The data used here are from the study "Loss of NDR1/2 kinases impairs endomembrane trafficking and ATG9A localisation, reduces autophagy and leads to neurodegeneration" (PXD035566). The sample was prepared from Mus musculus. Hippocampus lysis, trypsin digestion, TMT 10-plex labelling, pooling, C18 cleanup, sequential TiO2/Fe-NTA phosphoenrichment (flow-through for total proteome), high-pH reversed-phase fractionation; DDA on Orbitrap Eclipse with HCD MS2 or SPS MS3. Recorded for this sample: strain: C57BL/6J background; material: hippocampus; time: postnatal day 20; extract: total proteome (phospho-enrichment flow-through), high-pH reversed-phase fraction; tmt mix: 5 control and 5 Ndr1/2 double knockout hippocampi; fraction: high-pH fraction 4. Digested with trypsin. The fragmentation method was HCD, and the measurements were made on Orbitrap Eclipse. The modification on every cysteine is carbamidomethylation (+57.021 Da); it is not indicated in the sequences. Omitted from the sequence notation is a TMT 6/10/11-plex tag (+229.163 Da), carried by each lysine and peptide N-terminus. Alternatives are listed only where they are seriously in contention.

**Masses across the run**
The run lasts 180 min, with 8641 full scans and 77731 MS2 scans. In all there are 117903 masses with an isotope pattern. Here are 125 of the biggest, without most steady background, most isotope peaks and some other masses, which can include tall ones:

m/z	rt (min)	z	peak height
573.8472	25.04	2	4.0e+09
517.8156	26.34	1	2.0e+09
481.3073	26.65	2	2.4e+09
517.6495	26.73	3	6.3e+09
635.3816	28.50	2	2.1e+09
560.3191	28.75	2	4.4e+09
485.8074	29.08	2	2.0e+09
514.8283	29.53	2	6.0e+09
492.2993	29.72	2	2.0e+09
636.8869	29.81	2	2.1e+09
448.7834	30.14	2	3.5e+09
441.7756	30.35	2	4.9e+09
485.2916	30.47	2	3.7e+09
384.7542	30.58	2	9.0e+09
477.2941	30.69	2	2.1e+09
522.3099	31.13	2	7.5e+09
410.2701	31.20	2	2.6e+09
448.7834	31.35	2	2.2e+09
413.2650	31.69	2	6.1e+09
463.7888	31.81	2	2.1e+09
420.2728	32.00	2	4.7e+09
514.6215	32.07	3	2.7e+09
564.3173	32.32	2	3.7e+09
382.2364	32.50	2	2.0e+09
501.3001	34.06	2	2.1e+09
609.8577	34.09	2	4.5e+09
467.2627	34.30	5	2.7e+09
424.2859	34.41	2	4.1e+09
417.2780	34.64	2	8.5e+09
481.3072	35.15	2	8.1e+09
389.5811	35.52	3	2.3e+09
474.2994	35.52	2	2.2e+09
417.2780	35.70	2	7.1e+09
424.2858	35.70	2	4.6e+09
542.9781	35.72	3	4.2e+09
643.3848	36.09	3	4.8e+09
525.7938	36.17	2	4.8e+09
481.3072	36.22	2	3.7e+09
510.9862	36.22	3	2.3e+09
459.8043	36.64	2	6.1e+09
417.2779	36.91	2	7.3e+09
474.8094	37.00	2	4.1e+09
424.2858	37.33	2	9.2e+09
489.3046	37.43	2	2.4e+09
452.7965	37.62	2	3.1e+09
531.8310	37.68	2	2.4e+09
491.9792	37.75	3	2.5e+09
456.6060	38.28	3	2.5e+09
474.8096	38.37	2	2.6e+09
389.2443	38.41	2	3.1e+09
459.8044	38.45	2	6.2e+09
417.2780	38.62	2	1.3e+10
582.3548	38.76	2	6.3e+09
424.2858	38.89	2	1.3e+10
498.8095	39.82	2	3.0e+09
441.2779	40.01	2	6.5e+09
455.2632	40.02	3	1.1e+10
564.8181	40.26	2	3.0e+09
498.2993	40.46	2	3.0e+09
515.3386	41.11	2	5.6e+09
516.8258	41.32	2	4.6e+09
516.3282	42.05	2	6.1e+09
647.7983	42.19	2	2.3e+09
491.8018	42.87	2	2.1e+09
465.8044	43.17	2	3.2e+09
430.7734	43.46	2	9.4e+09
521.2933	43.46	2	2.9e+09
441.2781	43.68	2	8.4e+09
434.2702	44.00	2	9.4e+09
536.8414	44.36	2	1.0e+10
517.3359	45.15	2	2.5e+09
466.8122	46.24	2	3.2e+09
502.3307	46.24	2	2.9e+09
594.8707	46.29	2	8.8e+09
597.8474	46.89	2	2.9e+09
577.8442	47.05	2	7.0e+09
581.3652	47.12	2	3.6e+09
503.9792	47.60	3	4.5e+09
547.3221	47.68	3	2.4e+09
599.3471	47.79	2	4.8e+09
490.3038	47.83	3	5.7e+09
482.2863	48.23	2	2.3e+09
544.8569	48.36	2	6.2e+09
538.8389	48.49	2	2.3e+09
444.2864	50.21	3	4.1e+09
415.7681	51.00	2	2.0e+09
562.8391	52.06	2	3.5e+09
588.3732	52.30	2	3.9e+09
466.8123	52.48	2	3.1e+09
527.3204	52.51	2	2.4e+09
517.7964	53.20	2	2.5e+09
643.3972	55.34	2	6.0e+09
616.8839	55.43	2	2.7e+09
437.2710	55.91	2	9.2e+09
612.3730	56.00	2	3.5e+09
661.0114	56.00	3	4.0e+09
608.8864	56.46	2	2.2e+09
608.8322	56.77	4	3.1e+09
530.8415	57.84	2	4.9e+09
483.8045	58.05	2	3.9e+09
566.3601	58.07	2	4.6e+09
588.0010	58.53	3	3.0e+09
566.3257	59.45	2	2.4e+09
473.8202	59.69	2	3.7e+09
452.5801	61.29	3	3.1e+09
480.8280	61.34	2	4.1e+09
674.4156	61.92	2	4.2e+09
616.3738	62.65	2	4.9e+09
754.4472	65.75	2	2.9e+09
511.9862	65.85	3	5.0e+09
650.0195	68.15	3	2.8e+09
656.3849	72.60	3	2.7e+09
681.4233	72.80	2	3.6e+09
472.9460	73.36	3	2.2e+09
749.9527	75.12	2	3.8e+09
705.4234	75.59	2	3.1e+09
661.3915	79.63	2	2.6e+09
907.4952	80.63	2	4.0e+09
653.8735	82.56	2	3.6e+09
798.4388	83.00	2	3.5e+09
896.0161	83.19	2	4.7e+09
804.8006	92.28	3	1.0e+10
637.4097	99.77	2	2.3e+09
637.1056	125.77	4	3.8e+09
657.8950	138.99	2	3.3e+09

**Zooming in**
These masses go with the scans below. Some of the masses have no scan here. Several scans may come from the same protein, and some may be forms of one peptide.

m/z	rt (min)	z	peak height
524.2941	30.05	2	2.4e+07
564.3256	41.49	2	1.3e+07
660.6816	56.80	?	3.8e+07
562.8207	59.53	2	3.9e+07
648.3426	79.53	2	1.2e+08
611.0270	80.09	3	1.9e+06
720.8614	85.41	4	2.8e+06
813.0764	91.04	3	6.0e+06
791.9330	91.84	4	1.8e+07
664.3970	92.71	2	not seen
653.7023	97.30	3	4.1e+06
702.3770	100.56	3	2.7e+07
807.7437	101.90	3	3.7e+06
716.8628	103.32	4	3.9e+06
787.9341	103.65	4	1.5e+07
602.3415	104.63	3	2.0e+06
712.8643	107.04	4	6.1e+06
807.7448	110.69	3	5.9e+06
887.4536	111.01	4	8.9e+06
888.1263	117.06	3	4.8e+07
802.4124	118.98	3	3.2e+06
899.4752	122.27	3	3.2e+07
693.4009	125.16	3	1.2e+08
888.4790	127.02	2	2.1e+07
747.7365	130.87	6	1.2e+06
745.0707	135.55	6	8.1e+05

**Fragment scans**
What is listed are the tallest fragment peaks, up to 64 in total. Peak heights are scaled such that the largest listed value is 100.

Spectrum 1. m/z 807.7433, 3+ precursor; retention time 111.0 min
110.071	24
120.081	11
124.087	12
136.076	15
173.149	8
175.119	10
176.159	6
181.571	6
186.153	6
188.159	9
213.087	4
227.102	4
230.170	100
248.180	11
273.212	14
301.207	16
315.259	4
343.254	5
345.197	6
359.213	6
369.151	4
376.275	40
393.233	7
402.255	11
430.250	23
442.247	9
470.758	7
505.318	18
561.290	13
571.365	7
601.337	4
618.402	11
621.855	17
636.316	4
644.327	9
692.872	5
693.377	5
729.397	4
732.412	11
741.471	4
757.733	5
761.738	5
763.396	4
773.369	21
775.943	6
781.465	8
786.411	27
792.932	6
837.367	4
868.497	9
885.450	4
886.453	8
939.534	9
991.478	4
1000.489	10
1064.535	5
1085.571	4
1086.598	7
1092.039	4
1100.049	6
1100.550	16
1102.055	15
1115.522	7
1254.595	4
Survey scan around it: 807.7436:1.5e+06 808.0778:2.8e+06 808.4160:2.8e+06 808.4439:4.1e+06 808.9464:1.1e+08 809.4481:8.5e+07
Peptide candidates:
1. AEMM(ox)ELNDRFASYIEK [98%]
From: Glial fibrillary acidic protein (Gfap, P03995)
Ions assigned: 376.275 y1 +K | 505.318 y2 +E | 618.402 y3 +I | 781.465 y4 +Y | 868.497 y5 +S | 939.534 y6 +A | 1086.598 y7 +F | 621.855 y8 2+ +R | 792.932 y11 2+ +LND | 301.207 b1 +A | 430.250 b2 +E | 561.290 b3 +M | 837.367 b5 +M(ox)E | 644.327 b4-CH4SO | 773.369 b5-CH4SO | 886.453 b6-CH4SO | 1115.522 b8-CH4SO | 273.212 a1 | 402.255 a2 | 786.411 prec-CH4SO 3+ | 120.081 immonium F | 136.076 immonium Y | 230.170 cleaved tag

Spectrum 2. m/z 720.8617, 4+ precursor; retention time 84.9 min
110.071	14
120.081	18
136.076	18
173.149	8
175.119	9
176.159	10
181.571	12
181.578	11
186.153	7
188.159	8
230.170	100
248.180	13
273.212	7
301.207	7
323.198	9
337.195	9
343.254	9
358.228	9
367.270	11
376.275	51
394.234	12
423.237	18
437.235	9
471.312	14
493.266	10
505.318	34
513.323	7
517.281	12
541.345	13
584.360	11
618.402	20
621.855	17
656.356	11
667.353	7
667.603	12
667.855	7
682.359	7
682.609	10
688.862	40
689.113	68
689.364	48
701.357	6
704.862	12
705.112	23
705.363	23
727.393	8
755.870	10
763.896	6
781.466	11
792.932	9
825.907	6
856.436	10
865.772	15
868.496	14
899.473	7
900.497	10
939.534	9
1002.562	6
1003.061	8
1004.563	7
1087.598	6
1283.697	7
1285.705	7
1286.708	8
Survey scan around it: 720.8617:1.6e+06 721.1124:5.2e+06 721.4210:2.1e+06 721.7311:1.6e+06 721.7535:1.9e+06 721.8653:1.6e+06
Relative to scan 1, this peptide measures about 459.21 Da heavier. Recurring here: scan 1's y1, y2, y3, y4, y5, y6, y8 2+ and y11 2+.
Peptide candidates:
1. ASERAEM(ox)M(ox)ELNDRFASYIEK [99%]
From: Glial fibrillary acidic protein (Gfap, P03995)
Ions assigned: 376.275 y1 +K | 505.318 y2 +E | 618.402 y3 +I | 781.466 y4 +Y | 868.496 y5 +S | 939.534 y6 +A | 621.855 y8 2+ +RF | 792.932 y11 2+ +LND | 301.207 b1 +A | 517.281 b3 +SE | 337.195 b4 2+ +R | 437.235 b6 2+ +AE | 656.356 b4-NH3 | 727.393 b5-NH3 | 856.436 b6-NH3 | 273.212 a1 | 704.862 prec-CH4SO 4+ | 120.081 immonium F | 136.076 immonium Y | 230.170 cleaved tag | 705.112 prec-CH4SO 4+ M+1 | 705.363 prec-CH4SO 4+ M+2

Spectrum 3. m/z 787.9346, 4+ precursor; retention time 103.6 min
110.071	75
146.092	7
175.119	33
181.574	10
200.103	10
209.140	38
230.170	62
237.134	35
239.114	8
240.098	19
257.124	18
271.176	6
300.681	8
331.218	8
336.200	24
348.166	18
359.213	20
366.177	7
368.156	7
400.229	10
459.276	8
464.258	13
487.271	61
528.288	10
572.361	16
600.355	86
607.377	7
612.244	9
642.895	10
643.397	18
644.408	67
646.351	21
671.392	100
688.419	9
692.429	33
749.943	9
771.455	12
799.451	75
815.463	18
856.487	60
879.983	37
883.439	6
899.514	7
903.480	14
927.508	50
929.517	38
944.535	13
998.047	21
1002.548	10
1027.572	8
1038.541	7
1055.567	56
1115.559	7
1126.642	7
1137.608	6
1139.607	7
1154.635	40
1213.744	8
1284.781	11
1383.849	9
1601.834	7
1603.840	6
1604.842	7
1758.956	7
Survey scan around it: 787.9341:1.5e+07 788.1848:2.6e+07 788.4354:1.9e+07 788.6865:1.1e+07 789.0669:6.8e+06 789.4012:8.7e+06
Peptide candidates:
1. EQLAQQQVHVEMDVAKPDLTAALR [99%]
From: Glial fibrillary acidic protein (Gfap, P03995)
Ions assigned: 175.119 y1 +R | 644.408 y6 | 856.487 y8 +PD | 1213.744 y9 +K | 607.377 y9 2+ | 1284.781 y10 +A | 642.895 y10 2+ | 1383.849 y11 +V | 692.429 y11 2+ | 749.943 y12 2+ +D | 815.463 y13 2+ +M | 1758.956 y14 +E | 879.983 y14 2+ | 929.517 y15 2+ +V | 998.047 y16 2+ +H | 359.213 b1 +E | 487.271 b2 +Q | 600.355 b3 +L | 671.392 b4 +A | 799.451 b5 +Q | 927.508 b6 +Q | 1055.567 b7 +Q | 1154.635 b8 +V | 646.351 b9 2+ +H | 883.439 b13 2+ | 271.176 y2-NH3 | 1038.541 b7-NH3 | 1137.608 b8-NH3 | 331.218 a1 | 459.276 a2 | 572.361 a3 | 643.397 a4 | 771.455 a5 | 899.514 a6 | 1027.572 a7 | 1126.642 a8 | 200.103 internal-AQ | 209.140 internal-VH-CO | 237.134 internal-VH | 257.124 internal-QQ | 336.200 internal-VHV | 348.166 internal-HVE-H2O | 366.177 internal-HVE | 464.258 internal-QVHV | 110.071 immonium H | 230.170 cleaved tag

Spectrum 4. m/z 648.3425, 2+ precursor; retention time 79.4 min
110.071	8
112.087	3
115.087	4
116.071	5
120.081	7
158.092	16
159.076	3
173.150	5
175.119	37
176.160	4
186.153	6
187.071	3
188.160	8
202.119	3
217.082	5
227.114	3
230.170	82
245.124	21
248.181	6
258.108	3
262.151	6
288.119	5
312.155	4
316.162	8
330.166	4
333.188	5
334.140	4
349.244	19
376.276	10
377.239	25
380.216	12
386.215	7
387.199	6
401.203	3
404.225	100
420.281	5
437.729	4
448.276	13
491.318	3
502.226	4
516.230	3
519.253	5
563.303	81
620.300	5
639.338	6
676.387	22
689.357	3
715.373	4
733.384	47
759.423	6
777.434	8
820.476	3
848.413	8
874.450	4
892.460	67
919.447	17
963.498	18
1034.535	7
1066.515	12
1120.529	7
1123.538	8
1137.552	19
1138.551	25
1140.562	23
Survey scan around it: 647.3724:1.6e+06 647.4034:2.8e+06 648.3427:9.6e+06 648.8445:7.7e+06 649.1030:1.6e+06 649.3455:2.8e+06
Peptide candidates:
1. FADLTDAASR [99%]
From: Glial fibrillary acidic protein (Gfap, P03995)
Ions assigned: 175.119 y1 +R | 262.151 y2 +S | 333.188 y3 +A | 404.225 y4 +A | 519.253 y5 +D | 620.300 y6 +T | 733.384 y7 +L | 848.413 y8 +D | 919.447 y9 +A | 377.239 b1 +F | 448.276 b2 +A | 563.303 b3 +D | 676.387 b4 +L | 777.434 b5 +T | 892.460 b6 +D | 963.498 b7 +A | 1034.535 b8 +A | 158.092 y1-NH3 | 245.124 y2-NH3 | 316.162 y3-NH3 | 386.215 y4-H2O | 387.199 y4-NH3 | 502.226 y5-NH3 | 715.373 y7-H2O | 759.423 b5-H2O | 874.450 b6-H2O | 349.244 a1 | 420.281 a2 | 639.338 prec-H2O 2+ | 159.076 internal-AS | 187.071 internal-AD | 217.082 internal-TD | 258.108 internal-DAA | 288.119 internal-TDA | 312.155 internal-DLT-H2O | 330.166 internal-DLT | 401.203 internal-ADLT | 112.087 immonium R-NH3 | 120.081 immonium F | 230.170 cleaved tag

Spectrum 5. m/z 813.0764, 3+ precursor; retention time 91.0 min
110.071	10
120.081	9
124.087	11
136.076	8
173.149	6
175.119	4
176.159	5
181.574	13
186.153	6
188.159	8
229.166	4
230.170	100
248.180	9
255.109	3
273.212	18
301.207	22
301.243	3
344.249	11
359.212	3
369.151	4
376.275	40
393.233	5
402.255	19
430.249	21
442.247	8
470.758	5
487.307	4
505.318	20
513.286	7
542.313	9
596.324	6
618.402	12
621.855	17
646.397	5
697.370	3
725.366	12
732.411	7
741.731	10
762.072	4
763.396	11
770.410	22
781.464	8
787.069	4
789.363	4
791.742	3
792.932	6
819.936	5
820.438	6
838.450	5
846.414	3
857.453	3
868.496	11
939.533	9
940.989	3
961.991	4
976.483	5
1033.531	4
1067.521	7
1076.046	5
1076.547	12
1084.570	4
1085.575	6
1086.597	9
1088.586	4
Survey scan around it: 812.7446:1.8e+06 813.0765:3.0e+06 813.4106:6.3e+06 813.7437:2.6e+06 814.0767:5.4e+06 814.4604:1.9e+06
Compared with scan 1, this peptide measures about 16.00 Da heavier. Recurring here: scan 1's y2, y3, y4, y5, y6, y7, y8 2+ and y11 2+.
Peptide candidates:
1. AEM(ox)M(ox)ELNDRFASYIEK [99%]
From: Glial fibrillary acidic protein (Gfap, P03995)
Ions assigned: 376.275 y1 +K | 505.318 y2 +E | 618.402 y3 +I | 781.464 y4 +Y | 868.496 y5 +S | 939.533 y6 +A | 1086.597 y7 +F | 621.855 y8 2+ +R | 792.932 y11 2+ +LND | 857.453 y12 2+ +E | 301.207 b1 +A | 430.249 b2 +E | 487.307 y2-H2O | 513.286 b3-CH4SO | 789.363 b5-CH4SO | 273.212 a1 | 402.255 a2 | 791.742 prec-CH4SO 3+ | 120.081 immonium F | 136.076 immonium Y | 230.170 cleaved tag

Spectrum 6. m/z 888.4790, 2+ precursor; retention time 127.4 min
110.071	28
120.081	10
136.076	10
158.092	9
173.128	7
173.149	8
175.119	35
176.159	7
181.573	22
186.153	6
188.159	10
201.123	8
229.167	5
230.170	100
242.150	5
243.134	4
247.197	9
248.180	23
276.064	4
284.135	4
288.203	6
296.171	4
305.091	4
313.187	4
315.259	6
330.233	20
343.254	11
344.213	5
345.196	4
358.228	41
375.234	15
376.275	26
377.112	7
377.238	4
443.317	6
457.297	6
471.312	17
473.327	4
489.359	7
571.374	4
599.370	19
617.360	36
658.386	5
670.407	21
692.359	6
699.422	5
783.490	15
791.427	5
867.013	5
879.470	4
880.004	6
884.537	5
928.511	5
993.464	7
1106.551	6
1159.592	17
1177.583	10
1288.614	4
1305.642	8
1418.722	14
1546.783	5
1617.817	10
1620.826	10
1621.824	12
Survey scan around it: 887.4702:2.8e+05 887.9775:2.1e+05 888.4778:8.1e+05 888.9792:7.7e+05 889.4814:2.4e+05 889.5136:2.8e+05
Peptide candidates:
1. QLQALTCDLESLR [99%]
From: Glial fibrillary acidic protein (Gfap, P03995)
Ions assigned: 175.119 y1 +R | 288.203 y2 +L | 375.234 y3 +S | 617.360 y5 +LE | 993.464 y8 +TCD | 1106.551 y9 +L | 1177.583 y10 +A | 1305.642 y11 +Q | 1418.722 y12 +L | 358.228 b1 +Q | 471.312 b2 +L | 599.370 b3 +Q | 670.407 b4 +A | 783.490 b5 +L | 884.537 b6 +T | 1159.592 b8 +CD | 158.092 y1-NH3 | 1288.614 y11-NH3 | 330.233 a1 | 443.317 a2 | 571.374 a3 | 879.470 prec-H2O 2+ | 173.128 internal-SL-CO | 201.123 internal-SL | 242.150 internal-LQ | 243.134 internal-LE | 276.064 internal-CD | 313.187 internal-LQA | 377.112 internal-TCD | 230.170 cleaved tag

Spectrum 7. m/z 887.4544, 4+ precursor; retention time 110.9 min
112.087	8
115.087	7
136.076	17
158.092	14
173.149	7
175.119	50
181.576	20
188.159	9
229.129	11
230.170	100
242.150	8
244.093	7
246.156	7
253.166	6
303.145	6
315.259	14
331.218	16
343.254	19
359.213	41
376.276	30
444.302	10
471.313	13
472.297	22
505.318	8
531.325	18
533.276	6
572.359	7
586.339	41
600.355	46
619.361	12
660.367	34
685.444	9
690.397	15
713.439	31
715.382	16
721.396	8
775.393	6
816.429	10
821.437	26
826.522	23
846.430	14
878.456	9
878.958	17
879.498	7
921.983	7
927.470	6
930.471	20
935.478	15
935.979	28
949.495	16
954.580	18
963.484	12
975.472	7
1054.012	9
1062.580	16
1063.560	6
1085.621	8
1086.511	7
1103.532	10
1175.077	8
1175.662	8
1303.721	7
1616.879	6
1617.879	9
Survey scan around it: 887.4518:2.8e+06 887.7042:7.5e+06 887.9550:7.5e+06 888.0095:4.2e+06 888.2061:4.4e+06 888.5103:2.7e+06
Peptide candidates:
1. LQDETNLRLEAENNLAAYRQEADEATLAR [99%]
From: Glial fibrillary acidic protein (Gfap, P03995)
Ions assigned: 175.119 y1 +R | 246.156 y2 +A | 531.325 y5 +ATL | 660.367 y6 +E | 775.393 y7 +D | 846.430 y8 +A | 975.472 y9 +E | 1103.532 y10 +Q | 343.254 b1 +L | 471.313 b2 +Q | 586.339 b3 +D | 715.382 b4 +E | 816.429 b5 +T | 930.471 b6 +N | 721.396 b10 2+ | 821.437 b12 2+ +AE | 878.456 b13 2+ +N | 935.478 b14 2+ +N | 158.092 y1-NH3 | 229.129 y2-NH3 | 1086.511 y10-NH3 | 315.259 a1 | 112.087 immonium R-NH3 | 136.076 immonium Y | 230.170 cleaved tag | 878.958 b13 2+ M+1 | 935.979 b14 2+ M+1
Probable second peptide in the scan: EIQLLQMANEK/2 at m/z 888.01, with 376.276 y1 | 472.297 b2 | 505.318 y2 | 600.355 b3 | 619.361 y3 | 690.397 y4 | 713.439 b4 | 826.522 b5 | 949.495 y6 | 954.580 b6 | 1062.580 y7 | 1085.621 b7 | 1175.662 y8 | 1303.721 y9

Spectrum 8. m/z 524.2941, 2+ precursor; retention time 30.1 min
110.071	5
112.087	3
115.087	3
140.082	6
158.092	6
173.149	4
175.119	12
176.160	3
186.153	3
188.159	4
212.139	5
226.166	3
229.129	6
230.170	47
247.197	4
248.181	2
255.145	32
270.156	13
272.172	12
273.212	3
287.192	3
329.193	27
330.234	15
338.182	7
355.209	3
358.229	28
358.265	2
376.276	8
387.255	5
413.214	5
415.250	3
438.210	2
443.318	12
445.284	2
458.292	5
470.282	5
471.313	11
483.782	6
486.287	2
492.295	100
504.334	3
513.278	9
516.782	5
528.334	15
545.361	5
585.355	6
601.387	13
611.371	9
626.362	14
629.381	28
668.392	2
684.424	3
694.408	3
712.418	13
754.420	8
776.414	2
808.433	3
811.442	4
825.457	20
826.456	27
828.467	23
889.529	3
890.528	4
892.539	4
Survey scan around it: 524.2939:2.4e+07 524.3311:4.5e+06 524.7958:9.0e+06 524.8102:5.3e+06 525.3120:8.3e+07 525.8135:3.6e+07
Peptide candidates:
1. QLGTM(ox)PR [99%]
From: Glial fibrillary acidic protein (Gfap, P03995)
Ions assigned: 175.119 y1 +R | 272.172 y2 +P | 358.229 b1 +Q | 471.313 b2 +L | 528.334 b3 +G | 629.381 b4 +T | 776.414 b5 +M(ox) | 158.092 y1-NH3 | 255.145 y2-NH3 | 355.209 y3-CH4SO | 513.278 y5-CH4SO | 626.362 y6-CH4SO | 611.371 b4-H2O | 712.418 b5-CH4SO | 330.234 a1 | 443.318 a2 | 601.387 a4 | 492.295 prec-CH4SO 2+ | 112.087 immonium R-NH3 | 230.170 cleaved tag

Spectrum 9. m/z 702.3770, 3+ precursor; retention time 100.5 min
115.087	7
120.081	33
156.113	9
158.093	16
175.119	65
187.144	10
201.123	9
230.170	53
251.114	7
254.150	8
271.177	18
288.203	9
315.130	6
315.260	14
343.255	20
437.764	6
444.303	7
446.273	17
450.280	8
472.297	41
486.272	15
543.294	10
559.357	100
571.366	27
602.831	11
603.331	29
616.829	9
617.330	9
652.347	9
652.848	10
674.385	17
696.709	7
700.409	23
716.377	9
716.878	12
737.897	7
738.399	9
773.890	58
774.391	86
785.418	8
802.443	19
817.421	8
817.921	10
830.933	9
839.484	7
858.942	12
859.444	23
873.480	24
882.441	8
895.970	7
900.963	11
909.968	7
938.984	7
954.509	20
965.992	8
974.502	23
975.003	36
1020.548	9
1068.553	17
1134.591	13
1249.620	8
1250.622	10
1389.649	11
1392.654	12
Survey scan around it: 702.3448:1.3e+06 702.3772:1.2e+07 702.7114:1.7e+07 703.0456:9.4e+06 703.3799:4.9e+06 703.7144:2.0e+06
Peptide candidates:
1. LEVERDNFAQDLGTLR [99%]
From: Glial fibrillary acidic protein (Gfap, P03995)
Ions assigned: 175.119 y1 +R | 288.203 y2 +L | 446.273 y4 +GT | 559.357 y5 +L | 674.385 y6 +D | 802.443 y7 +Q | 873.480 y8 +A | 1020.548 y9 +F | 1134.591 y10 +N | 1249.620 y11 +D | 817.421 y14 2+ +VER | 343.255 b1 +L | 472.297 b2 +E | 571.366 b3 +V | 700.409 b4 +E | 486.272 b6 2+ +RD | 543.294 b7 2+ +N | 616.829 b8 2+ +F | 652.347 b9 2+ +A | 716.377 b10 2+ +Q | 773.890 b11 2+ +D | 858.942 b13 2+ +LG | 158.093 y1-NH3 | 271.177 y2-NH3 | 785.418 y7-NH3 | 839.484 b5-NH3 | 954.509 b6-NH3 | 1068.553 b7-NH3 | 315.260 a1 | 444.303 a2 | 696.709 prec-NH3 3+ | 315.130 internal-AQD | 120.081 immonium F | 230.170 cleaved tag | 617.330 b8 2+ M+1 | 652.848 b9 2+ M+1 | 716.878 b10 2+ M+1 | 774.391 b11 2+ M+1 | 817.921 y14 2+ M+1 | 859.444 b13 2+ M+1 | 1250.622 y11 M+1

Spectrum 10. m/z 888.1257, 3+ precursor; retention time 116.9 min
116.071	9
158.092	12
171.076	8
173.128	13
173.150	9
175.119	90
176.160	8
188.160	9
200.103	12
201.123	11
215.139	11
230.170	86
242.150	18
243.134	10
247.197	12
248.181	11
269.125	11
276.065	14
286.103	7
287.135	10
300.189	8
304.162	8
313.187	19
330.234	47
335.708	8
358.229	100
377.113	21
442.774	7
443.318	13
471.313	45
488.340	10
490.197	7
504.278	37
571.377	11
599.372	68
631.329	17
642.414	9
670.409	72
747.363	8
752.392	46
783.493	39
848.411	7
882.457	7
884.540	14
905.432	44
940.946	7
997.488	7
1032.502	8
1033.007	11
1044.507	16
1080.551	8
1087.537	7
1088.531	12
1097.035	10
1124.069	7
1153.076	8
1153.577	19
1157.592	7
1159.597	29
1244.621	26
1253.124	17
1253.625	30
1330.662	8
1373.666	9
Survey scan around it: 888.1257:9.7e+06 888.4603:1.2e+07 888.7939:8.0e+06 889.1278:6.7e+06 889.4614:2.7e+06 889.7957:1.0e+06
Relative to scan 6, the neutral mass is about 886.41 Da heavier. Shared peaks include that scan's b1, b2, b3, b4, b5, b6, b8 and y1.
Peptide candidates:
1. QLQALTCDLESLRGTNESLER [99%]
From: Glial fibrillary acidic protein (Gfap, P03995)
Ions assigned: 175.119 y1 +R | 304.162 y2 +E | 504.278 y4 +SL | 747.363 y6 +NE | 848.411 y7 +T | 905.432 y8 +G | 631.329 y11 2+ +SLR | 752.392 y13 2+ +LE | 1032.502 y18 2+ | 1153.076 y20 2+ +LQ | 358.229 b1 +Q | 471.313 b2 +L | 599.372 b3 +Q | 670.409 b4 +A | 783.493 b5 +L | 884.540 b6 +T | 1159.597 b8 +CD | 1244.621 b20 2+ | 158.092 y1-NH3 | 287.135 y2-NH3 | 1044.507 y9-NH3 | 1157.592 y10-NH3 | 1373.666 y12-NH3 | 1087.537 y19-H2O 2+ | 330.234 a1 | 443.318 a2 | 571.377 a3 | 642.414 a4 | 882.457 prec-NH3 3+ | 173.128 internal-SL-CO | 200.103 internal-QA | 201.123 internal-SL | 215.139 internal-LT | 242.150 internal-LQ | 243.134 internal-LE | 276.065 internal-CD | 313.187 internal-LQA | 377.113 internal-TCD | 490.197 internal-LTCD | 230.170 cleaved tag | 1033.007 y18 2+ M+1 | 1153.577 y20 2+ M+1

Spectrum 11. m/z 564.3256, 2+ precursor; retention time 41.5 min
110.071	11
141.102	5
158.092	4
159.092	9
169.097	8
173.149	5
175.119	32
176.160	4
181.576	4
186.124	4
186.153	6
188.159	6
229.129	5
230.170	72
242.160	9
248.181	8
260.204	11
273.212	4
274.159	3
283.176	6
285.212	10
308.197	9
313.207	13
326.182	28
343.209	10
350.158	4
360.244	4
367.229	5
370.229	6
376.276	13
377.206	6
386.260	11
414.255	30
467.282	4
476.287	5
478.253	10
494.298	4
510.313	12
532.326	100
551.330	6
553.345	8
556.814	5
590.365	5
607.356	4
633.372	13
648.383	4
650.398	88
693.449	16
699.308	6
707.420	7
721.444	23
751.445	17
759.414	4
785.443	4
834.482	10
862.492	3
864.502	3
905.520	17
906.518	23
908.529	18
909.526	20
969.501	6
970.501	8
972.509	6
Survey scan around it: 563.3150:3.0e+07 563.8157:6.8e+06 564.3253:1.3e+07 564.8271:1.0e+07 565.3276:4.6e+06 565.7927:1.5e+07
Peptide candidates:
1. M(ox)TPPLPAR [99%]
From: Glial fibrillary acidic protein (Gfap, P03995)
Ions assigned: 175.119 y1 +R | 343.209 y3 +PA | 553.345 y5 +PL | 650.398 y6 +P | 751.445 y7 +T | 377.206 b1 +M(ox) | 478.253 b2 +T | 785.443 b5 +PPL | 158.092 y1-NH3 | 229.129 y2-NH3 | 326.182 y3-NH3 | 633.372 y6-NH3 | 414.255 b2-CH4SO | 721.444 b5-CH4SO | 532.326 prec-CH4SO 2+ | 308.197 internal-PPL | 476.287 internal-PPLPA | 230.170 cleaved tag

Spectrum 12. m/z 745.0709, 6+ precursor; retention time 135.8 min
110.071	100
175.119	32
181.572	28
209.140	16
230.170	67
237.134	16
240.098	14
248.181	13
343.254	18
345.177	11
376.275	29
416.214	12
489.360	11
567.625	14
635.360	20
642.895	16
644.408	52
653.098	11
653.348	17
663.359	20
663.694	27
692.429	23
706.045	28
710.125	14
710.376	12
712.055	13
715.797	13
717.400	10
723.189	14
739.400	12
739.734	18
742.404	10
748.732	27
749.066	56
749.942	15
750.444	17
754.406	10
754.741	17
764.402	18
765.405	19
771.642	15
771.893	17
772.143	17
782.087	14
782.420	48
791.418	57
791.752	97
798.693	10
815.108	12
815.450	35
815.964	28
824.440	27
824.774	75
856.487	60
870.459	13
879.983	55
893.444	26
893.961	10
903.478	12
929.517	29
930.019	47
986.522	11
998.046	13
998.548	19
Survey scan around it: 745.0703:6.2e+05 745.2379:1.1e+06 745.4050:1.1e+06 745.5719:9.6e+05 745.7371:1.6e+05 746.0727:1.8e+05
Against scan 3, the neutral mass is about 1316.67 Da heavier. Shared peaks include that scan's y6, y8, y10 2+, y11 2+, y12 2+, y14 2+, y15 2+ and y16 2+.
Peptide candidates:
1. IYEEEVRELREQLAQQQVHVEMDVAKPDLTAALR [99%]
From: Glial fibrillary acidic protein (Gfap, P03995)
Ions assigned: 175.119 y1 +R | 644.408 y6 | 856.487 y8 +PD | 642.895 y10 2+ +AK | 692.429 y11 2+ +V | 749.942 y12 2+ +D | 879.983 y14 2+ +EM | 929.517 y15 2+ +V | 998.046 y16 2+ +H | 343.254 b1 +I | 635.360 b3 +YE | 764.402 b4 +E | 893.444 b5 +E | 663.359 b14 3+ | 706.045 b15 3+ +Q | 748.732 b16 3+ +Q | 791.418 b17 3+ +Q | 824.440 b18 3+ +V | 742.404 y7-NH3 | 765.405 b10-NH3 2+ | 893.961 b12-NH3 2+ | 209.140 internal-VH-CO | 237.134 internal-VH | 110.071 immonium H | 230.170 cleaved tag | 663.694 b14 3+ M+1 | 749.066 b16 3+ M+1 | 750.444 y12 2+ M+1 | 791.752 b17 3+ M+1 | 824.774 b18 3+ M+1 | 930.019 y15 2+ M+1 | 998.548 y16 2+ M+1

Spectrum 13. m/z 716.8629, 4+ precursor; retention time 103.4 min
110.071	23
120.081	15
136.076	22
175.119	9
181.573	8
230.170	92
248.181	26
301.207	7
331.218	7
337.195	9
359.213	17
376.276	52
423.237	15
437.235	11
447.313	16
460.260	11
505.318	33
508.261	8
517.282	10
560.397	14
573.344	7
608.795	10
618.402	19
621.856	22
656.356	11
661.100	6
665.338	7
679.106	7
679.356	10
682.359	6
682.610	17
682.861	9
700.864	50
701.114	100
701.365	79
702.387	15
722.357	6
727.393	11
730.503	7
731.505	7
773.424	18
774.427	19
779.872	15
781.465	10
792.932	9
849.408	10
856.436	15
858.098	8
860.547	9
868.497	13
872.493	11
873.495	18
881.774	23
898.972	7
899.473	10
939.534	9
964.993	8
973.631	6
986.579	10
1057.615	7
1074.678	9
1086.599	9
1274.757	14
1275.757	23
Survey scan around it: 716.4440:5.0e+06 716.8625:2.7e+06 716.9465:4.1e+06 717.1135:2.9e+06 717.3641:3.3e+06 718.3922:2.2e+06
Relative to scan 2, this peptide measures about 16.00 Da lighter. Recurring here: scan 2's y1, y2, y3, y4, y5, y6, y8 2+ and y11 2+.
Peptide candidates:
1. ASERAEMM(ox)ELNDRFASYIEK [60%]
2. ASERAEM(ox)MELNDRFASYIEK [40%]
The doubt is over which residue is modified.
From: Glial fibrillary acidic protein (Gfap, P03995)
Ions assigned, taking the likeliest candidate: 376.276 y1 +K | 505.318 y2 +E | 618.402 y3 +I | 781.465 y4 +Y | 868.497 y5 +S | 939.534 y6 +A | 1086.599 y7 +F | 621.856 y8 2+ +R | 792.932 y11 2+ +LND | 301.207 b1 +A | 517.282 b3 +SE | 337.195 b4 2+ +R | 437.235 b6 2+ +AE | 656.356 b4-NH3 | 727.393 b5-NH3 | 856.436 b6-NH3 | 700.864 prec-CH4SO 4+ | 120.081 immonium F | 136.076 immonium Y | 230.170 cleaved tag | 701.114 prec-CH4SO 4+ M+1 | 701.365 prec-CH4SO 4+ M+2
Probable second peptide in the scan: ETLEAVLAK/2 at m/z 716.44, with 447.313 y2 | 460.260 b2 | 560.397 y3 | 573.344 b3 | 702.387 b4 | 730.503 y5 | 773.424 b5 | 872.493 b6

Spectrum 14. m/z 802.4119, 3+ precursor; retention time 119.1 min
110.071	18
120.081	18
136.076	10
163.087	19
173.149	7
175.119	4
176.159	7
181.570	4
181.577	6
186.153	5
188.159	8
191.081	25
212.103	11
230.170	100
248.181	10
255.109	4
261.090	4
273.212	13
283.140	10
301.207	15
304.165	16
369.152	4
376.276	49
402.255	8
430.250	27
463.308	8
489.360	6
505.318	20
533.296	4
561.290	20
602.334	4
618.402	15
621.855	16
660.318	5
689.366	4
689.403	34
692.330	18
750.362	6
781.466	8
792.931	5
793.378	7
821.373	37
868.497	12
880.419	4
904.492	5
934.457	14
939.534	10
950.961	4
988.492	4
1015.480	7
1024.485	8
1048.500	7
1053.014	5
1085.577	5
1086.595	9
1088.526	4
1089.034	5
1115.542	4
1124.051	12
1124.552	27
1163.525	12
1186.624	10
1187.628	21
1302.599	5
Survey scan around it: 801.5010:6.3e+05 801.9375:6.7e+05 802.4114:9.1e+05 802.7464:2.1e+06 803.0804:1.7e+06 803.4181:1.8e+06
Against scan 1, the neutral mass is about 15.99 Da lighter. Shared peaks include scan 1's y2, y3, y4, y5, y6, y7, y8 2+ and y11 2+. Shifted by that mass: scan 1's b5 to 821.373.
Peptide candidates:
1. AEMMELNDRFASYIEK [99%]
From: Glial fibrillary acidic protein (Gfap, P03995)
Ions assigned: 376.276 y1 +K | 505.318 y2 +E | 618.402 y3 +I | 781.466 y4 +Y | 868.497 y5 +S | 939.534 y6 +A | 1086.595 y7 +F | 621.855 y8 2+ +R | 792.931 y11 2+ +LND | 988.492 y14 2+ +MME | 1053.014 y15 2+ +E | 301.207 b1 +A | 430.250 b2 +E | 561.290 b3 +M | 692.330 b4 +M | 821.373 b5 +E | 934.457 b6 +L | 1048.500 b7 +N | 1163.525 b8 +D | 660.318 b9 2+ +R | 950.961 b14 2+ | 1015.480 b15 2+ +E | 1302.599 b9-NH3 | 273.212 a1 | 402.255 a2 | 533.296 a3 | 793.378 a5 | 261.090 internal-EM | 120.081 immonium F | 136.076 immonium Y | 230.170 cleaved tag

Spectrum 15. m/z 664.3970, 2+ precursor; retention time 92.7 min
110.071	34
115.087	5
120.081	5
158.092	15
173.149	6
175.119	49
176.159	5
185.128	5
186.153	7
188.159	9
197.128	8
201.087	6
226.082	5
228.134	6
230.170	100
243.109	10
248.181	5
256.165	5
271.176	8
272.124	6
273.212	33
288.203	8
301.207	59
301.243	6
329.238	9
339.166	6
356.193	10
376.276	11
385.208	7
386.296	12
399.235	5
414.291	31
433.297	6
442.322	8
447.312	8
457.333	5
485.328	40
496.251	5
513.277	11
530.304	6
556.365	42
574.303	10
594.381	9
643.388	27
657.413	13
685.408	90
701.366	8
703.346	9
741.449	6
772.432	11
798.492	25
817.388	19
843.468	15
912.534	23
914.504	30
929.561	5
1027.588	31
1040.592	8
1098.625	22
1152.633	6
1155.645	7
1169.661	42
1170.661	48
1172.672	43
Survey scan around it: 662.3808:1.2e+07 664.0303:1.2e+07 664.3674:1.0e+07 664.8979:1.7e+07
Peptide candidates:
1. ALAAELNQLR [99%]
From: Glial fibrillary acidic protein (Gfap, P03995)
Ions assigned: 175.119 y1 +R | 288.203 y2 +L | 530.304 y4 +NQ | 643.388 y5 +L | 772.432 y6 +E | 843.468 y7 +A | 914.504 y8 +A | 1027.588 y9 +L | 301.207 b1 +A | 414.291 b2 +L | 485.328 b3 +A | 556.365 b4 +A | 685.408 b5 +E | 798.492 b6 +L | 912.534 b7 +N | 1040.592 b8 +Q | 158.092 y1-NH3 | 271.176 y2-NH3 | 399.235 y3-NH3 | 513.277 y4-NH3 | 273.212 a1 | 386.296 a2 | 457.333 a3 | 657.413 a5 | 185.128 internal-LA | 201.087 internal-AE | 228.134 internal-LN | 243.109 internal-NQ | 256.165 internal-LAA | 272.124 internal-AAE | 356.193 internal-LNQ | 385.208 internal-LAAE | 230.170 cleaved tag

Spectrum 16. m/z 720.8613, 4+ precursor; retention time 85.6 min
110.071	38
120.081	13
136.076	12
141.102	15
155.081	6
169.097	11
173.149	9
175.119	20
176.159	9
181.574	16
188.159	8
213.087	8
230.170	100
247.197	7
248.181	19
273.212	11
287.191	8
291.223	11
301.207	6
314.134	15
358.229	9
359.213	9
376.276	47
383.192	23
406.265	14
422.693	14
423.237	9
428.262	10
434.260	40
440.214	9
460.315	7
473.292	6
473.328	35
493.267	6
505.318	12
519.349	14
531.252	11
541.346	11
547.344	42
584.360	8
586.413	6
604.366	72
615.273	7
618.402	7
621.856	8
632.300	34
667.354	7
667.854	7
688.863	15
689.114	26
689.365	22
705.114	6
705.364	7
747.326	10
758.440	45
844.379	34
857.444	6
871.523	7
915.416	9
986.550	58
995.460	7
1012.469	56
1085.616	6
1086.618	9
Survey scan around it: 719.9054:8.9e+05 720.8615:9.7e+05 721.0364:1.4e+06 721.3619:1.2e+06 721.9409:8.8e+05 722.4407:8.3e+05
The same precursor as scan 2. Recurring here: that scan's b1, y1, y2, y3 and y8 2+.
Peptide candidates:
1. ASERAEM(ox)M(ox)ELNDRFASYIEK [90%]
From: Glial fibrillary acidic protein (Gfap, P03995)
Ions assigned: 376.276 y1 +K | 505.318 y2 +E | 618.402 y3 +I | 621.856 y8 2+ | 301.207 b1 +A | 273.212 a1 | 120.081 immonium F | 136.076 immonium Y | 230.170 cleaved tag

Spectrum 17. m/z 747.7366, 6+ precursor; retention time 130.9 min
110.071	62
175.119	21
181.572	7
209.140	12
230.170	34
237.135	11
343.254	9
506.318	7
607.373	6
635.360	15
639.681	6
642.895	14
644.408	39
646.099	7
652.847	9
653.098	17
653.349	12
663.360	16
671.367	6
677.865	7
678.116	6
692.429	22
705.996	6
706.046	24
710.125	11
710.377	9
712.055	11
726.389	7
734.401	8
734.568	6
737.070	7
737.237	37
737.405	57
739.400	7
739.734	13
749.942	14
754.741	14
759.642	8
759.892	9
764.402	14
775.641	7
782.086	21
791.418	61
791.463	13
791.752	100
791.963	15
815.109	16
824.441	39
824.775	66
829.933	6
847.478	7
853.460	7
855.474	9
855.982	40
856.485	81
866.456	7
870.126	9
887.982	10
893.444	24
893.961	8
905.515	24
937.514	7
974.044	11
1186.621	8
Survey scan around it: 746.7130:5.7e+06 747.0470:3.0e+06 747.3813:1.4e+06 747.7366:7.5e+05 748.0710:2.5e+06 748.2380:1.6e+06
Relative to scan 12, this peptide measures about 15.99 Da heavier. Shared peaks include scan 12's b17 3+, b18 3+, y1, y6, y8, y10 2+, y11 2+ and y12 2+. Moved by the same mass, divided by the ion's charge: scan 12's y14 2+ to 887.982, y15 2+ to 937.514.
Peptide candidates:
1. IYEEEVRELREQLAQQQVHVEM(ox)DVAKPDLTAALR [99%]
From: Glial fibrillary acidic protein (Gfap, P03995)
Ions assigned: 175.119 y1 +R | 644.408 y6 | 856.485 y8 +PD | 607.373 y9 2+ +K | 642.895 y10 2+ +A | 692.429 y11 2+ +V | 749.942 y12 2+ +D | 887.982 y14 2+ +EM(ox) | 937.514 y15 2+ +V | 343.254 b1 +I | 506.318 b2 +Y | 635.360 b3 +E | 764.402 b4 +E | 893.444 b5 +E | 639.681 b13 3+ | 663.360 b14 3+ +A | 706.046 b15 3+ +Q | 1186.621 b17 2+ +QQ | 791.418 b17 3+ | 824.441 b18 3+ +V | 870.126 b19 3+ +H | 855.982 y14-CH4SO 2+ | 905.515 y15-CH4SO 2+ | 829.933 b11-NH3 2+ | 893.961 b12-NH3 2+ | 737.070 prec-CH4SO 6+ | 209.140 internal-VH-CO | 237.135 internal-VH | 110.071 immonium H | 230.170 cleaved tag | 737.237 prec-CH4SO 6+ M+1 | 737.405 prec-CH4SO 6+ M+2 | 791.752 b17 3+ M+1 | 824.775 b18 3+ M+1

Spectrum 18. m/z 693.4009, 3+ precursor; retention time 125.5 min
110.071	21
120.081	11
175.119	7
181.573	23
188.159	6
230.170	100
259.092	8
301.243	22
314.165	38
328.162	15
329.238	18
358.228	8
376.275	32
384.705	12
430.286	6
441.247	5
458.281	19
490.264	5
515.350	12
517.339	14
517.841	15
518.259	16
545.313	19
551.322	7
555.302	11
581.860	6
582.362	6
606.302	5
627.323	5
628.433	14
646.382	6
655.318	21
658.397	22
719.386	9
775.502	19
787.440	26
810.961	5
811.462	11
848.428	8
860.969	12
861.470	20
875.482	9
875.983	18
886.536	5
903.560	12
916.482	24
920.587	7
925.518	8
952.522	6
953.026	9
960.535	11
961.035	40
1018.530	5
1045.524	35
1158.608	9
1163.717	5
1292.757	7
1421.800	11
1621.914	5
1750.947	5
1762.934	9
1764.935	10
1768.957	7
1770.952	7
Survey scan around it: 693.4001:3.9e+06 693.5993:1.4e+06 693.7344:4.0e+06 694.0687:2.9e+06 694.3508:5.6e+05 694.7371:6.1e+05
Peptide candidates:
1. VESLEEEIQFLRK [99%]
From: Glial fibrillary acidic protein (Gfap, P03995)
Ions assigned: 376.275 y1 +K | 920.587 y5 | 517.339 y6 2+ +I | 581.860 y7 2+ +E | 646.382 y8 2+ +E | 810.961 y11 2+ +SLE | 875.482 y12 2+ +E | 329.238 b1 +V | 458.281 b2 +E | 545.313 b3 +S | 658.397 b4 +L | 787.440 b5 +E | 916.482 b6 +E | 1045.524 b7 +E | 1158.608 b8 +I | 515.350 y2-NH3 | 628.433 y3-NH3 | 775.502 y4-NH3 | 903.560 y5-NH3 | 301.243 a1 | 430.286 a2 | 518.259 internal-EIQF | 120.081 immonium F | 230.170 cleaved tag | 517.841 y6 2+ M+1 | 582.362 y7 2+ M+1 | 875.983 y12 2+ M+1

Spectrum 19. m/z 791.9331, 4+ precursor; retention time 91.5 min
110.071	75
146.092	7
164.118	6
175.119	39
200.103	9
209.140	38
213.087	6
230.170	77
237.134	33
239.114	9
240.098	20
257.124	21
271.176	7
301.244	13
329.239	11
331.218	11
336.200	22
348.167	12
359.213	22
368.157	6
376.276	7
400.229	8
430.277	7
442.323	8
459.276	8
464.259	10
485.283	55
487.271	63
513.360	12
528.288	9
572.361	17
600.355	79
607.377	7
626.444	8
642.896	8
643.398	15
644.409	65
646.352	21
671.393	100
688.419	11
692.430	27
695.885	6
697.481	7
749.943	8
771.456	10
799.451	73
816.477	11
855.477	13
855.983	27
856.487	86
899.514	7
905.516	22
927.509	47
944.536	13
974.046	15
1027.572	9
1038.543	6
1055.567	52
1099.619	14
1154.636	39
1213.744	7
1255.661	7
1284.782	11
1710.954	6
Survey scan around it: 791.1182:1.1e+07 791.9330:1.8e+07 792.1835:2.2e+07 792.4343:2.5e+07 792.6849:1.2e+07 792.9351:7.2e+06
Relative to scan 3, this peptide measures about 15.99 Da heavier. Shared peaks include scan 3's y6, y8, y9, y9 2+, y10, y10 2+, y11 2+ and y12 2+.
Peptide candidates:
1. EQLAQQQVHVEM(ox)DVAKPDLTAALR [99%]
From: Glial fibrillary acidic protein (Gfap, P03995)
Ions assigned: 175.119 y1 +R | 430.277 y4 +AAL | 644.409 y6 +LT | 856.487 y8 +PD | 1213.744 y9 +K | 607.377 y9 2+ | 1284.782 y10 +A | 642.896 y10 2+ | 692.430 y11 2+ +V | 749.943 y12 2+ +D | 359.213 b1 +E | 487.271 b2 +Q | 600.355 b3 +L | 671.393 b4 +A | 799.451 b5 +Q | 927.509 b6 +Q | 1055.567 b7 +Q | 1154.636 b8 +V | 646.352 b9 2+ +H | 695.885 b10 2+ +V | 271.176 y2-NH3 | 1710.954 y14-CH4SO | 1038.543 b7-NH3 | 331.218 a1 | 459.276 a2 | 572.361 a3 | 643.398 a4 | 771.456 a5 | 899.514 a6 | 1027.572 a7 | 200.103 internal-AQ | 209.140 internal-VH-CO | 213.087 internal-PD | 237.134 internal-VH | 257.124 internal-QQ | 336.200 internal-VHV | 464.259 internal-QVHV | 110.071 immonium H | 230.170 cleaved tag

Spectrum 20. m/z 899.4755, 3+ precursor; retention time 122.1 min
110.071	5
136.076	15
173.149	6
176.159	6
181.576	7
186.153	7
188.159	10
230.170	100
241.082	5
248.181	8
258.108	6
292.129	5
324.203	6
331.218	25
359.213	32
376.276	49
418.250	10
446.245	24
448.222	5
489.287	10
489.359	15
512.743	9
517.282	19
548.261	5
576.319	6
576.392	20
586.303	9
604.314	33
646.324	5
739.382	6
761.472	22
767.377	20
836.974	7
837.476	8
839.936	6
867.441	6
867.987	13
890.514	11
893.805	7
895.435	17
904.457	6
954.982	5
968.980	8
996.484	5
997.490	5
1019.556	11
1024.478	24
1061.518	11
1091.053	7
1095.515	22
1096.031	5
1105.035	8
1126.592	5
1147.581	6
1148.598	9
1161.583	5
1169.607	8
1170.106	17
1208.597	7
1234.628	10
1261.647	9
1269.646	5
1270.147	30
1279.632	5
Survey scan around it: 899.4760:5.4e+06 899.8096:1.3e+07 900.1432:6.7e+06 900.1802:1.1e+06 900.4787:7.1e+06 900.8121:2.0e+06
Peptide candidates:
1. ESASYQEALARLEEEGQSLK [99%]
From: Glial fibrillary acidic protein (Gfap, P03995)
Ions assigned: 376.276 y1 +K | 489.359 y2 +L | 576.392 y3 +S | 761.472 y5 +GQ | 890.514 y6 +E | 1019.556 y7 +E | 1148.598 y8 +E | 836.974 y13 2+ | 1169.607 y19 2+ | 359.213 b1 +E | 446.245 b2 +S | 517.282 b3 +A | 604.314 b4 +S | 767.377 b5 +Y | 895.435 b6 +Q | 1024.478 b7 +E | 1095.515 b8 +A | 1208.597 b9 +L | 1279.632 b10 +A | 586.303 b4-H2O | 1096.031 b18-NH3 2+ | 331.218 a1 | 418.250 a2 | 489.287 a3 | 576.319 a4 | 739.382 a5 | 867.441 a6 | 996.484 a7 | 893.805 prec-NH3 3+ | 258.108 internal-QE | 292.129 internal-YQ | 136.076 immonium Y | 230.170 cleaved tag | 837.476 y13 2+ M+1 | 997.490 a7 M+1 | 1170.106 y19 2+ M+1

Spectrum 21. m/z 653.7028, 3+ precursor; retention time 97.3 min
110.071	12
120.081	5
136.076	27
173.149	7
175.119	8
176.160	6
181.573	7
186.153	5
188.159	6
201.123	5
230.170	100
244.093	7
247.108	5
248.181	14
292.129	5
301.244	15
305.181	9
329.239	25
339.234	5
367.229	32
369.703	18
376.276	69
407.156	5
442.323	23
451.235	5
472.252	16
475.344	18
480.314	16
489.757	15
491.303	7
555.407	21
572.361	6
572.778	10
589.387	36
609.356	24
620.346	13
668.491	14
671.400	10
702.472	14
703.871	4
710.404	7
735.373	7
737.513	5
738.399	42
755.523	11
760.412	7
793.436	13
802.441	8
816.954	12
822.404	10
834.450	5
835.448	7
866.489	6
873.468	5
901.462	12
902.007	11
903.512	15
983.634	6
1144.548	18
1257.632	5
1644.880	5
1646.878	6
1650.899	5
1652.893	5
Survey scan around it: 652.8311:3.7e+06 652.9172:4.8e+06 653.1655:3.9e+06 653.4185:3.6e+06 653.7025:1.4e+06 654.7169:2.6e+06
Peptide candidates:
1. HLQ(deam)EYQDLLNVK [99%]
From: Glial fibrillary acidic protein (Gfap, P03995)
Ions assigned: 376.276 y1 +K | 475.344 y2 +V | 589.387 y3 +N | 702.472 y4 +L | 367.229 b1 +H | 480.314 b2 +L | 609.356 b3 +Q(deam) | 305.181 b3 2+ | 738.399 b4 +E | 369.703 b4 2+ | 901.462 b5 +Y | 451.235 b5 2+ | 1144.548 b7 +QD | 572.778 b7 2+ | 1257.632 b8 +L | 572.361 y3-NH3 | 339.234 a1 | 710.404 a4 | 873.468 a5 | 244.093 internal-QD | 292.129 internal-YQ | 407.156 internal-YQD | 110.071 immonium H | 136.076 immonium Y | 230.170 cleaved tag

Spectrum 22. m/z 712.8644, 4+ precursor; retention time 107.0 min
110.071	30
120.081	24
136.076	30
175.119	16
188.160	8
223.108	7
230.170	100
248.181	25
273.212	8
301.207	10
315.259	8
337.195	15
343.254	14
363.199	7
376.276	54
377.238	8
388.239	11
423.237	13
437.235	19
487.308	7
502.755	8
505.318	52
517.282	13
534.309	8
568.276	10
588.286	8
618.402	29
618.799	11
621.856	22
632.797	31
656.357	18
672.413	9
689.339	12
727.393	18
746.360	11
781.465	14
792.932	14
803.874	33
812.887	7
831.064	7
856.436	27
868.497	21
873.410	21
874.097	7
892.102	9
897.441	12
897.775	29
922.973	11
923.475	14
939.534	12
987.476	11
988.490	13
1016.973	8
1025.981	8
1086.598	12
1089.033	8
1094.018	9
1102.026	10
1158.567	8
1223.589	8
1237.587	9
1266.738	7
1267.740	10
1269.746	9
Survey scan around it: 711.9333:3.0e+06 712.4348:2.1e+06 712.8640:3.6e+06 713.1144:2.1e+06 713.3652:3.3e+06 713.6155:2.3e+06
Against scan 16, the neutral mass is about 31.99 Da lighter. Shared peaks include that scan's b1, y1, y2, y3 and y8 2+.
Peptide candidates:
1. ASERAEMMELNDRFASYIEK [99%]
From: Glial fibrillary acidic protein (Gfap, P03995)
Ions assigned: 376.276 y1 +K | 505.318 y2 +E | 618.402 y3 +I | 781.465 y4 +Y | 868.497 y5 +S | 939.534 y6 +A | 1086.598 y7 +F | 621.856 y8 2+ +R | 792.932 y11 2+ +LND | 922.973 y13 2+ +ME | 988.490 y14 2+ +M | 301.207 b1 +A | 388.239 b2 +S | 517.282 b3 +E | 337.195 b4 2+ +R | 437.235 b6 2+ +AE | 502.755 b7 2+ +M | 568.276 b8 2+ +M | 632.797 b9 2+ +E | 689.339 b10 2+ +L | 746.360 b11 2+ +N | 803.874 b12 2+ +D | 588.286 b13 3+ +R | 487.308 y2-H2O | 656.357 b4-NH3 | 727.393 b5-NH3 | 856.436 b6-NH3 | 987.476 b7-NH3 | 873.410 b13-NH3 2+ | 1025.981 b16-NH3 2+ | 273.212 a1 | 120.081 immonium F | 136.076 immonium Y | 230.170 cleaved tag | 923.475 y13 2+ M+1

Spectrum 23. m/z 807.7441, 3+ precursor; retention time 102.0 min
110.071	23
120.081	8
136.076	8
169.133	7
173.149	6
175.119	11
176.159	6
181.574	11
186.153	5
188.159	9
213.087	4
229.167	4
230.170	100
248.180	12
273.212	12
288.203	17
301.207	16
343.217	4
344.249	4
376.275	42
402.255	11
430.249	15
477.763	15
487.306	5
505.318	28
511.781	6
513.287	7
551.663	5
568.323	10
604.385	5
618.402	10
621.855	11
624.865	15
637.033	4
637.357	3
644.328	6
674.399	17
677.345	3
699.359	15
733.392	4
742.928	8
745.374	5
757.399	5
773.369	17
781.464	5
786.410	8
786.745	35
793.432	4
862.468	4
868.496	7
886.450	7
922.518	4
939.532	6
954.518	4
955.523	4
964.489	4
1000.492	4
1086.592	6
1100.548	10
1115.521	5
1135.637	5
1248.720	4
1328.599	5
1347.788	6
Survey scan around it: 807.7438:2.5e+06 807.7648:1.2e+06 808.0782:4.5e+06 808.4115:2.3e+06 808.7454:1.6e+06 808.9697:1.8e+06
The same precursor as scan 1, but 9 min earlier. Shared peaks include that scan's y1, y2, y3, y4, y5, y6, y7 and y8 2+.
Peptide candidates:
1. AEMM(ox)ELNDRFASYIEK [60%]
2. AEM(ox)MELNDRFASYIEK [40%]
The doubt is over which residue is modified.
From: Glial fibrillary acidic protein (Gfap, P03995)
Ions assigned, taking the likeliest candidate: 376.275 y1 +K | 505.318 y2 +E | 618.402 y3 +I | 781.464 y4 +Y | 868.496 y5 +S | 939.532 y6 +A | 1086.592 y7 +F | 621.855 y8 2+ +R | 301.207 b1 +A | 430.249 b2 +E | 487.306 y2-H2O | 644.328 b4-CH4SO | 773.369 b5-CH4SO | 886.450 b6-CH4SO | 1000.492 b7-CH4SO | 1115.521 b8-CH4SO | 273.212 a1 | 402.255 a2 | 786.410 prec-CH4SO 3+ | 120.081 immonium F | 136.076 immonium Y | 230.170 cleaved tag

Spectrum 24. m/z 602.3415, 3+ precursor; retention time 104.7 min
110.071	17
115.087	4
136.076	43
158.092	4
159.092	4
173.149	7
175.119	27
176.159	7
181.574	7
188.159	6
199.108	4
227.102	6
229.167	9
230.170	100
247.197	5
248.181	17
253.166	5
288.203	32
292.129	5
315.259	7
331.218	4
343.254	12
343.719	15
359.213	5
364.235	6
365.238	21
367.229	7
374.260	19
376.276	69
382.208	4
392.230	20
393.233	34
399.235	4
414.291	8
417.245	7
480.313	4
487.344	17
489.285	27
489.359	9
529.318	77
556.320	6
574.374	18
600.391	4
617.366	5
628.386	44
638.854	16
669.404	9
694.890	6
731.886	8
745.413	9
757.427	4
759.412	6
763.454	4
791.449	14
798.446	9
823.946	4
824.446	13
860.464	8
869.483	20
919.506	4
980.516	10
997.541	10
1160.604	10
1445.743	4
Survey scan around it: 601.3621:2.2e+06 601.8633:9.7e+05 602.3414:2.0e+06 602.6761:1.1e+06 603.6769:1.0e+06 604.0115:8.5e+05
Peptide candidates:
1. LADVYQAELRELR [99%]
From: Glial fibrillary acidic protein (Gfap, P03995)
Ions assigned: 175.119 y1 +R | 288.203 y2 +L | 417.245 y3 +E | 343.719 y5 2+ +LR | 638.854 y10 2+ | 731.886 y12 2+ +AD | 343.254 b1 +L | 414.291 b2 +A | 529.318 b3 +D | 628.386 b4 +V | 791.449 b5 +Y | 919.506 b6 +Q | 694.890 b10 2+ | 759.412 b11 2+ +E | 158.092 y1-NH3 | 399.235 y3-H2O | 556.320 y4-NH3 | 669.404 y5-NH3 | 798.446 y6-NH3 | 869.483 y7-NH3 | 997.541 y8-NH3 | 1160.604 y9-NH3 | 1445.743 y12-NH3 | 315.259 a1 | 600.391 a4 | 763.454 a5 | 292.129 internal-YQ | 136.076 immonium Y | 230.170 cleaved tag

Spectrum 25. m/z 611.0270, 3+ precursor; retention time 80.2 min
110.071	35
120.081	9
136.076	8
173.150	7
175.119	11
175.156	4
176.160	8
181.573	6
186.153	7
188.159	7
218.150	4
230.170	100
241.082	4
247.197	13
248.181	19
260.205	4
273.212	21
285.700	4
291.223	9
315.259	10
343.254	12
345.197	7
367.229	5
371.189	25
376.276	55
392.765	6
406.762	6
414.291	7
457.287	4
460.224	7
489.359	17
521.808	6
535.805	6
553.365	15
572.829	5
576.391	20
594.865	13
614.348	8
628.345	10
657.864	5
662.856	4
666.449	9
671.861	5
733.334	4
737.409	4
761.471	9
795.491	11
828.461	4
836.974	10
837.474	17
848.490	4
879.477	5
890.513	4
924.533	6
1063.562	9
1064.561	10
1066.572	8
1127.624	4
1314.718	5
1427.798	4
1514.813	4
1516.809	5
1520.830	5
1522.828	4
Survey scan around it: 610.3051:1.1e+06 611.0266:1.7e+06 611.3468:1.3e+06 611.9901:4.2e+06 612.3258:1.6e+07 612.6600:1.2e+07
Compared with scan 20, the neutral mass is about 865.35 Da lighter. Recurring here: scan 20's y1, y2, y3, y5 and y6. Moved by the same mass: scan 20's b9 to 343.254 (b1 here), b10 to 414.291 (b2 here).
Peptide candidates:
1. LARLEEEGQSLK [99%]
From: Glial fibrillary acidic protein (Gfap, P03995)
Ions assigned: 376.276 y1 +K | 489.359 y2 +L | 576.391 y3 +S | 761.471 y5 +GQ | 890.513 y6 +E | 343.254 b1 +L | 414.291 b2 +A | 285.700 b3 2+ +R | 406.762 b5 2+ +LE | 535.805 b7 2+ +EE | 1127.624 b8 +G | 628.345 b9 2+ +Q | 671.861 b10 2+ +S | 553.365 b3-NH3 | 666.449 b4-NH3 | 795.491 b5-NH3 | 924.533 b6-NH3 | 662.856 b10-H2O 2+ | 315.259 a1 | 230.170 cleaved tag

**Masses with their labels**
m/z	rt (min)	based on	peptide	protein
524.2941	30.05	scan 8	QLGTM(ox)PR	Gfap
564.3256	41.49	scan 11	M(ox)TPPLPAR	Gfap
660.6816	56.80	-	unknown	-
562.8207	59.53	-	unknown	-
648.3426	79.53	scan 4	FADLTDAASR	Gfap
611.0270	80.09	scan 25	LARLEEEGQSLK	Gfap
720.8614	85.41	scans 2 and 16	ASERAEM(ox)M(ox)ELNDRFASYIEK	Gfap
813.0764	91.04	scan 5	AEM(ox)M(ox)ELNDRFASYIEK	Gfap
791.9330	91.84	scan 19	EQLAQQQVHVEM(ox)DVAKPDLTAALR	Gfap
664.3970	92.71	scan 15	ALAAELNQLR	Gfap
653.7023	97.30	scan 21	HLQ(deam)EYQDLLNVK	Gfap
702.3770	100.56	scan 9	LEVERDNFAQDLGTLR	Gfap
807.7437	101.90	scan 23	AEMM(ox)ELNDRFASYIEK (site uncertain)	Gfap
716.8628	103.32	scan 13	ASERAEMM(ox)ELNDRFASYIEK (site uncertain)	Gfap
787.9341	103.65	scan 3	EQLAQQQVHVEMDVAKPDLTAALR	Gfap
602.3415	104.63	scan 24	LADVYQAELRELR	Gfap
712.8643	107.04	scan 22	ASERAEMMELNDRFASYIEK	Gfap
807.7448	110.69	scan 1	AEMM(ox)ELNDRFASYIEK	Gfap
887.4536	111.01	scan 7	LQDETNLRLEAENNLAAYRQEADEATLAR	Gfap
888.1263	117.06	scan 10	QLQALTCDLESLRGTNESLER	Gfap
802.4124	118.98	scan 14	AEMMELNDRFASYIEK	Gfap
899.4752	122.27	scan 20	ESASYQEALARLEEEGQSLK	Gfap
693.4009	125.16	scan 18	VESLEEEIQFLRK	Gfap
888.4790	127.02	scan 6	QLQALTCDLESLR	Gfap
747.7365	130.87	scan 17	IYEEEVRELREQLAQQQVHVEM(ox)DVAKPDLTAALR	Gfap
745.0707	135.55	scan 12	IYEEEVRELREQLAQQQVHVEMDVAKPDLTAALR	Gfap

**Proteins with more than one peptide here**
- Scans 1, 2, 3, 4, 5, 6, 7, 8, 9, 10, 11, 12, 13, 14, 15, 16, 17, 18, 19, 20, 21, 22, 23, 24 and 25: 17 peptides of Glial fibrillary acidic protein (Gfap, P03995). These scans cover residues 27-33, 39-46, 64-83, 93-102, 109-121, 134-149, 152-180, 187-233, 258-267, 285-305, 317-336 and 342-353 of its 430 residues.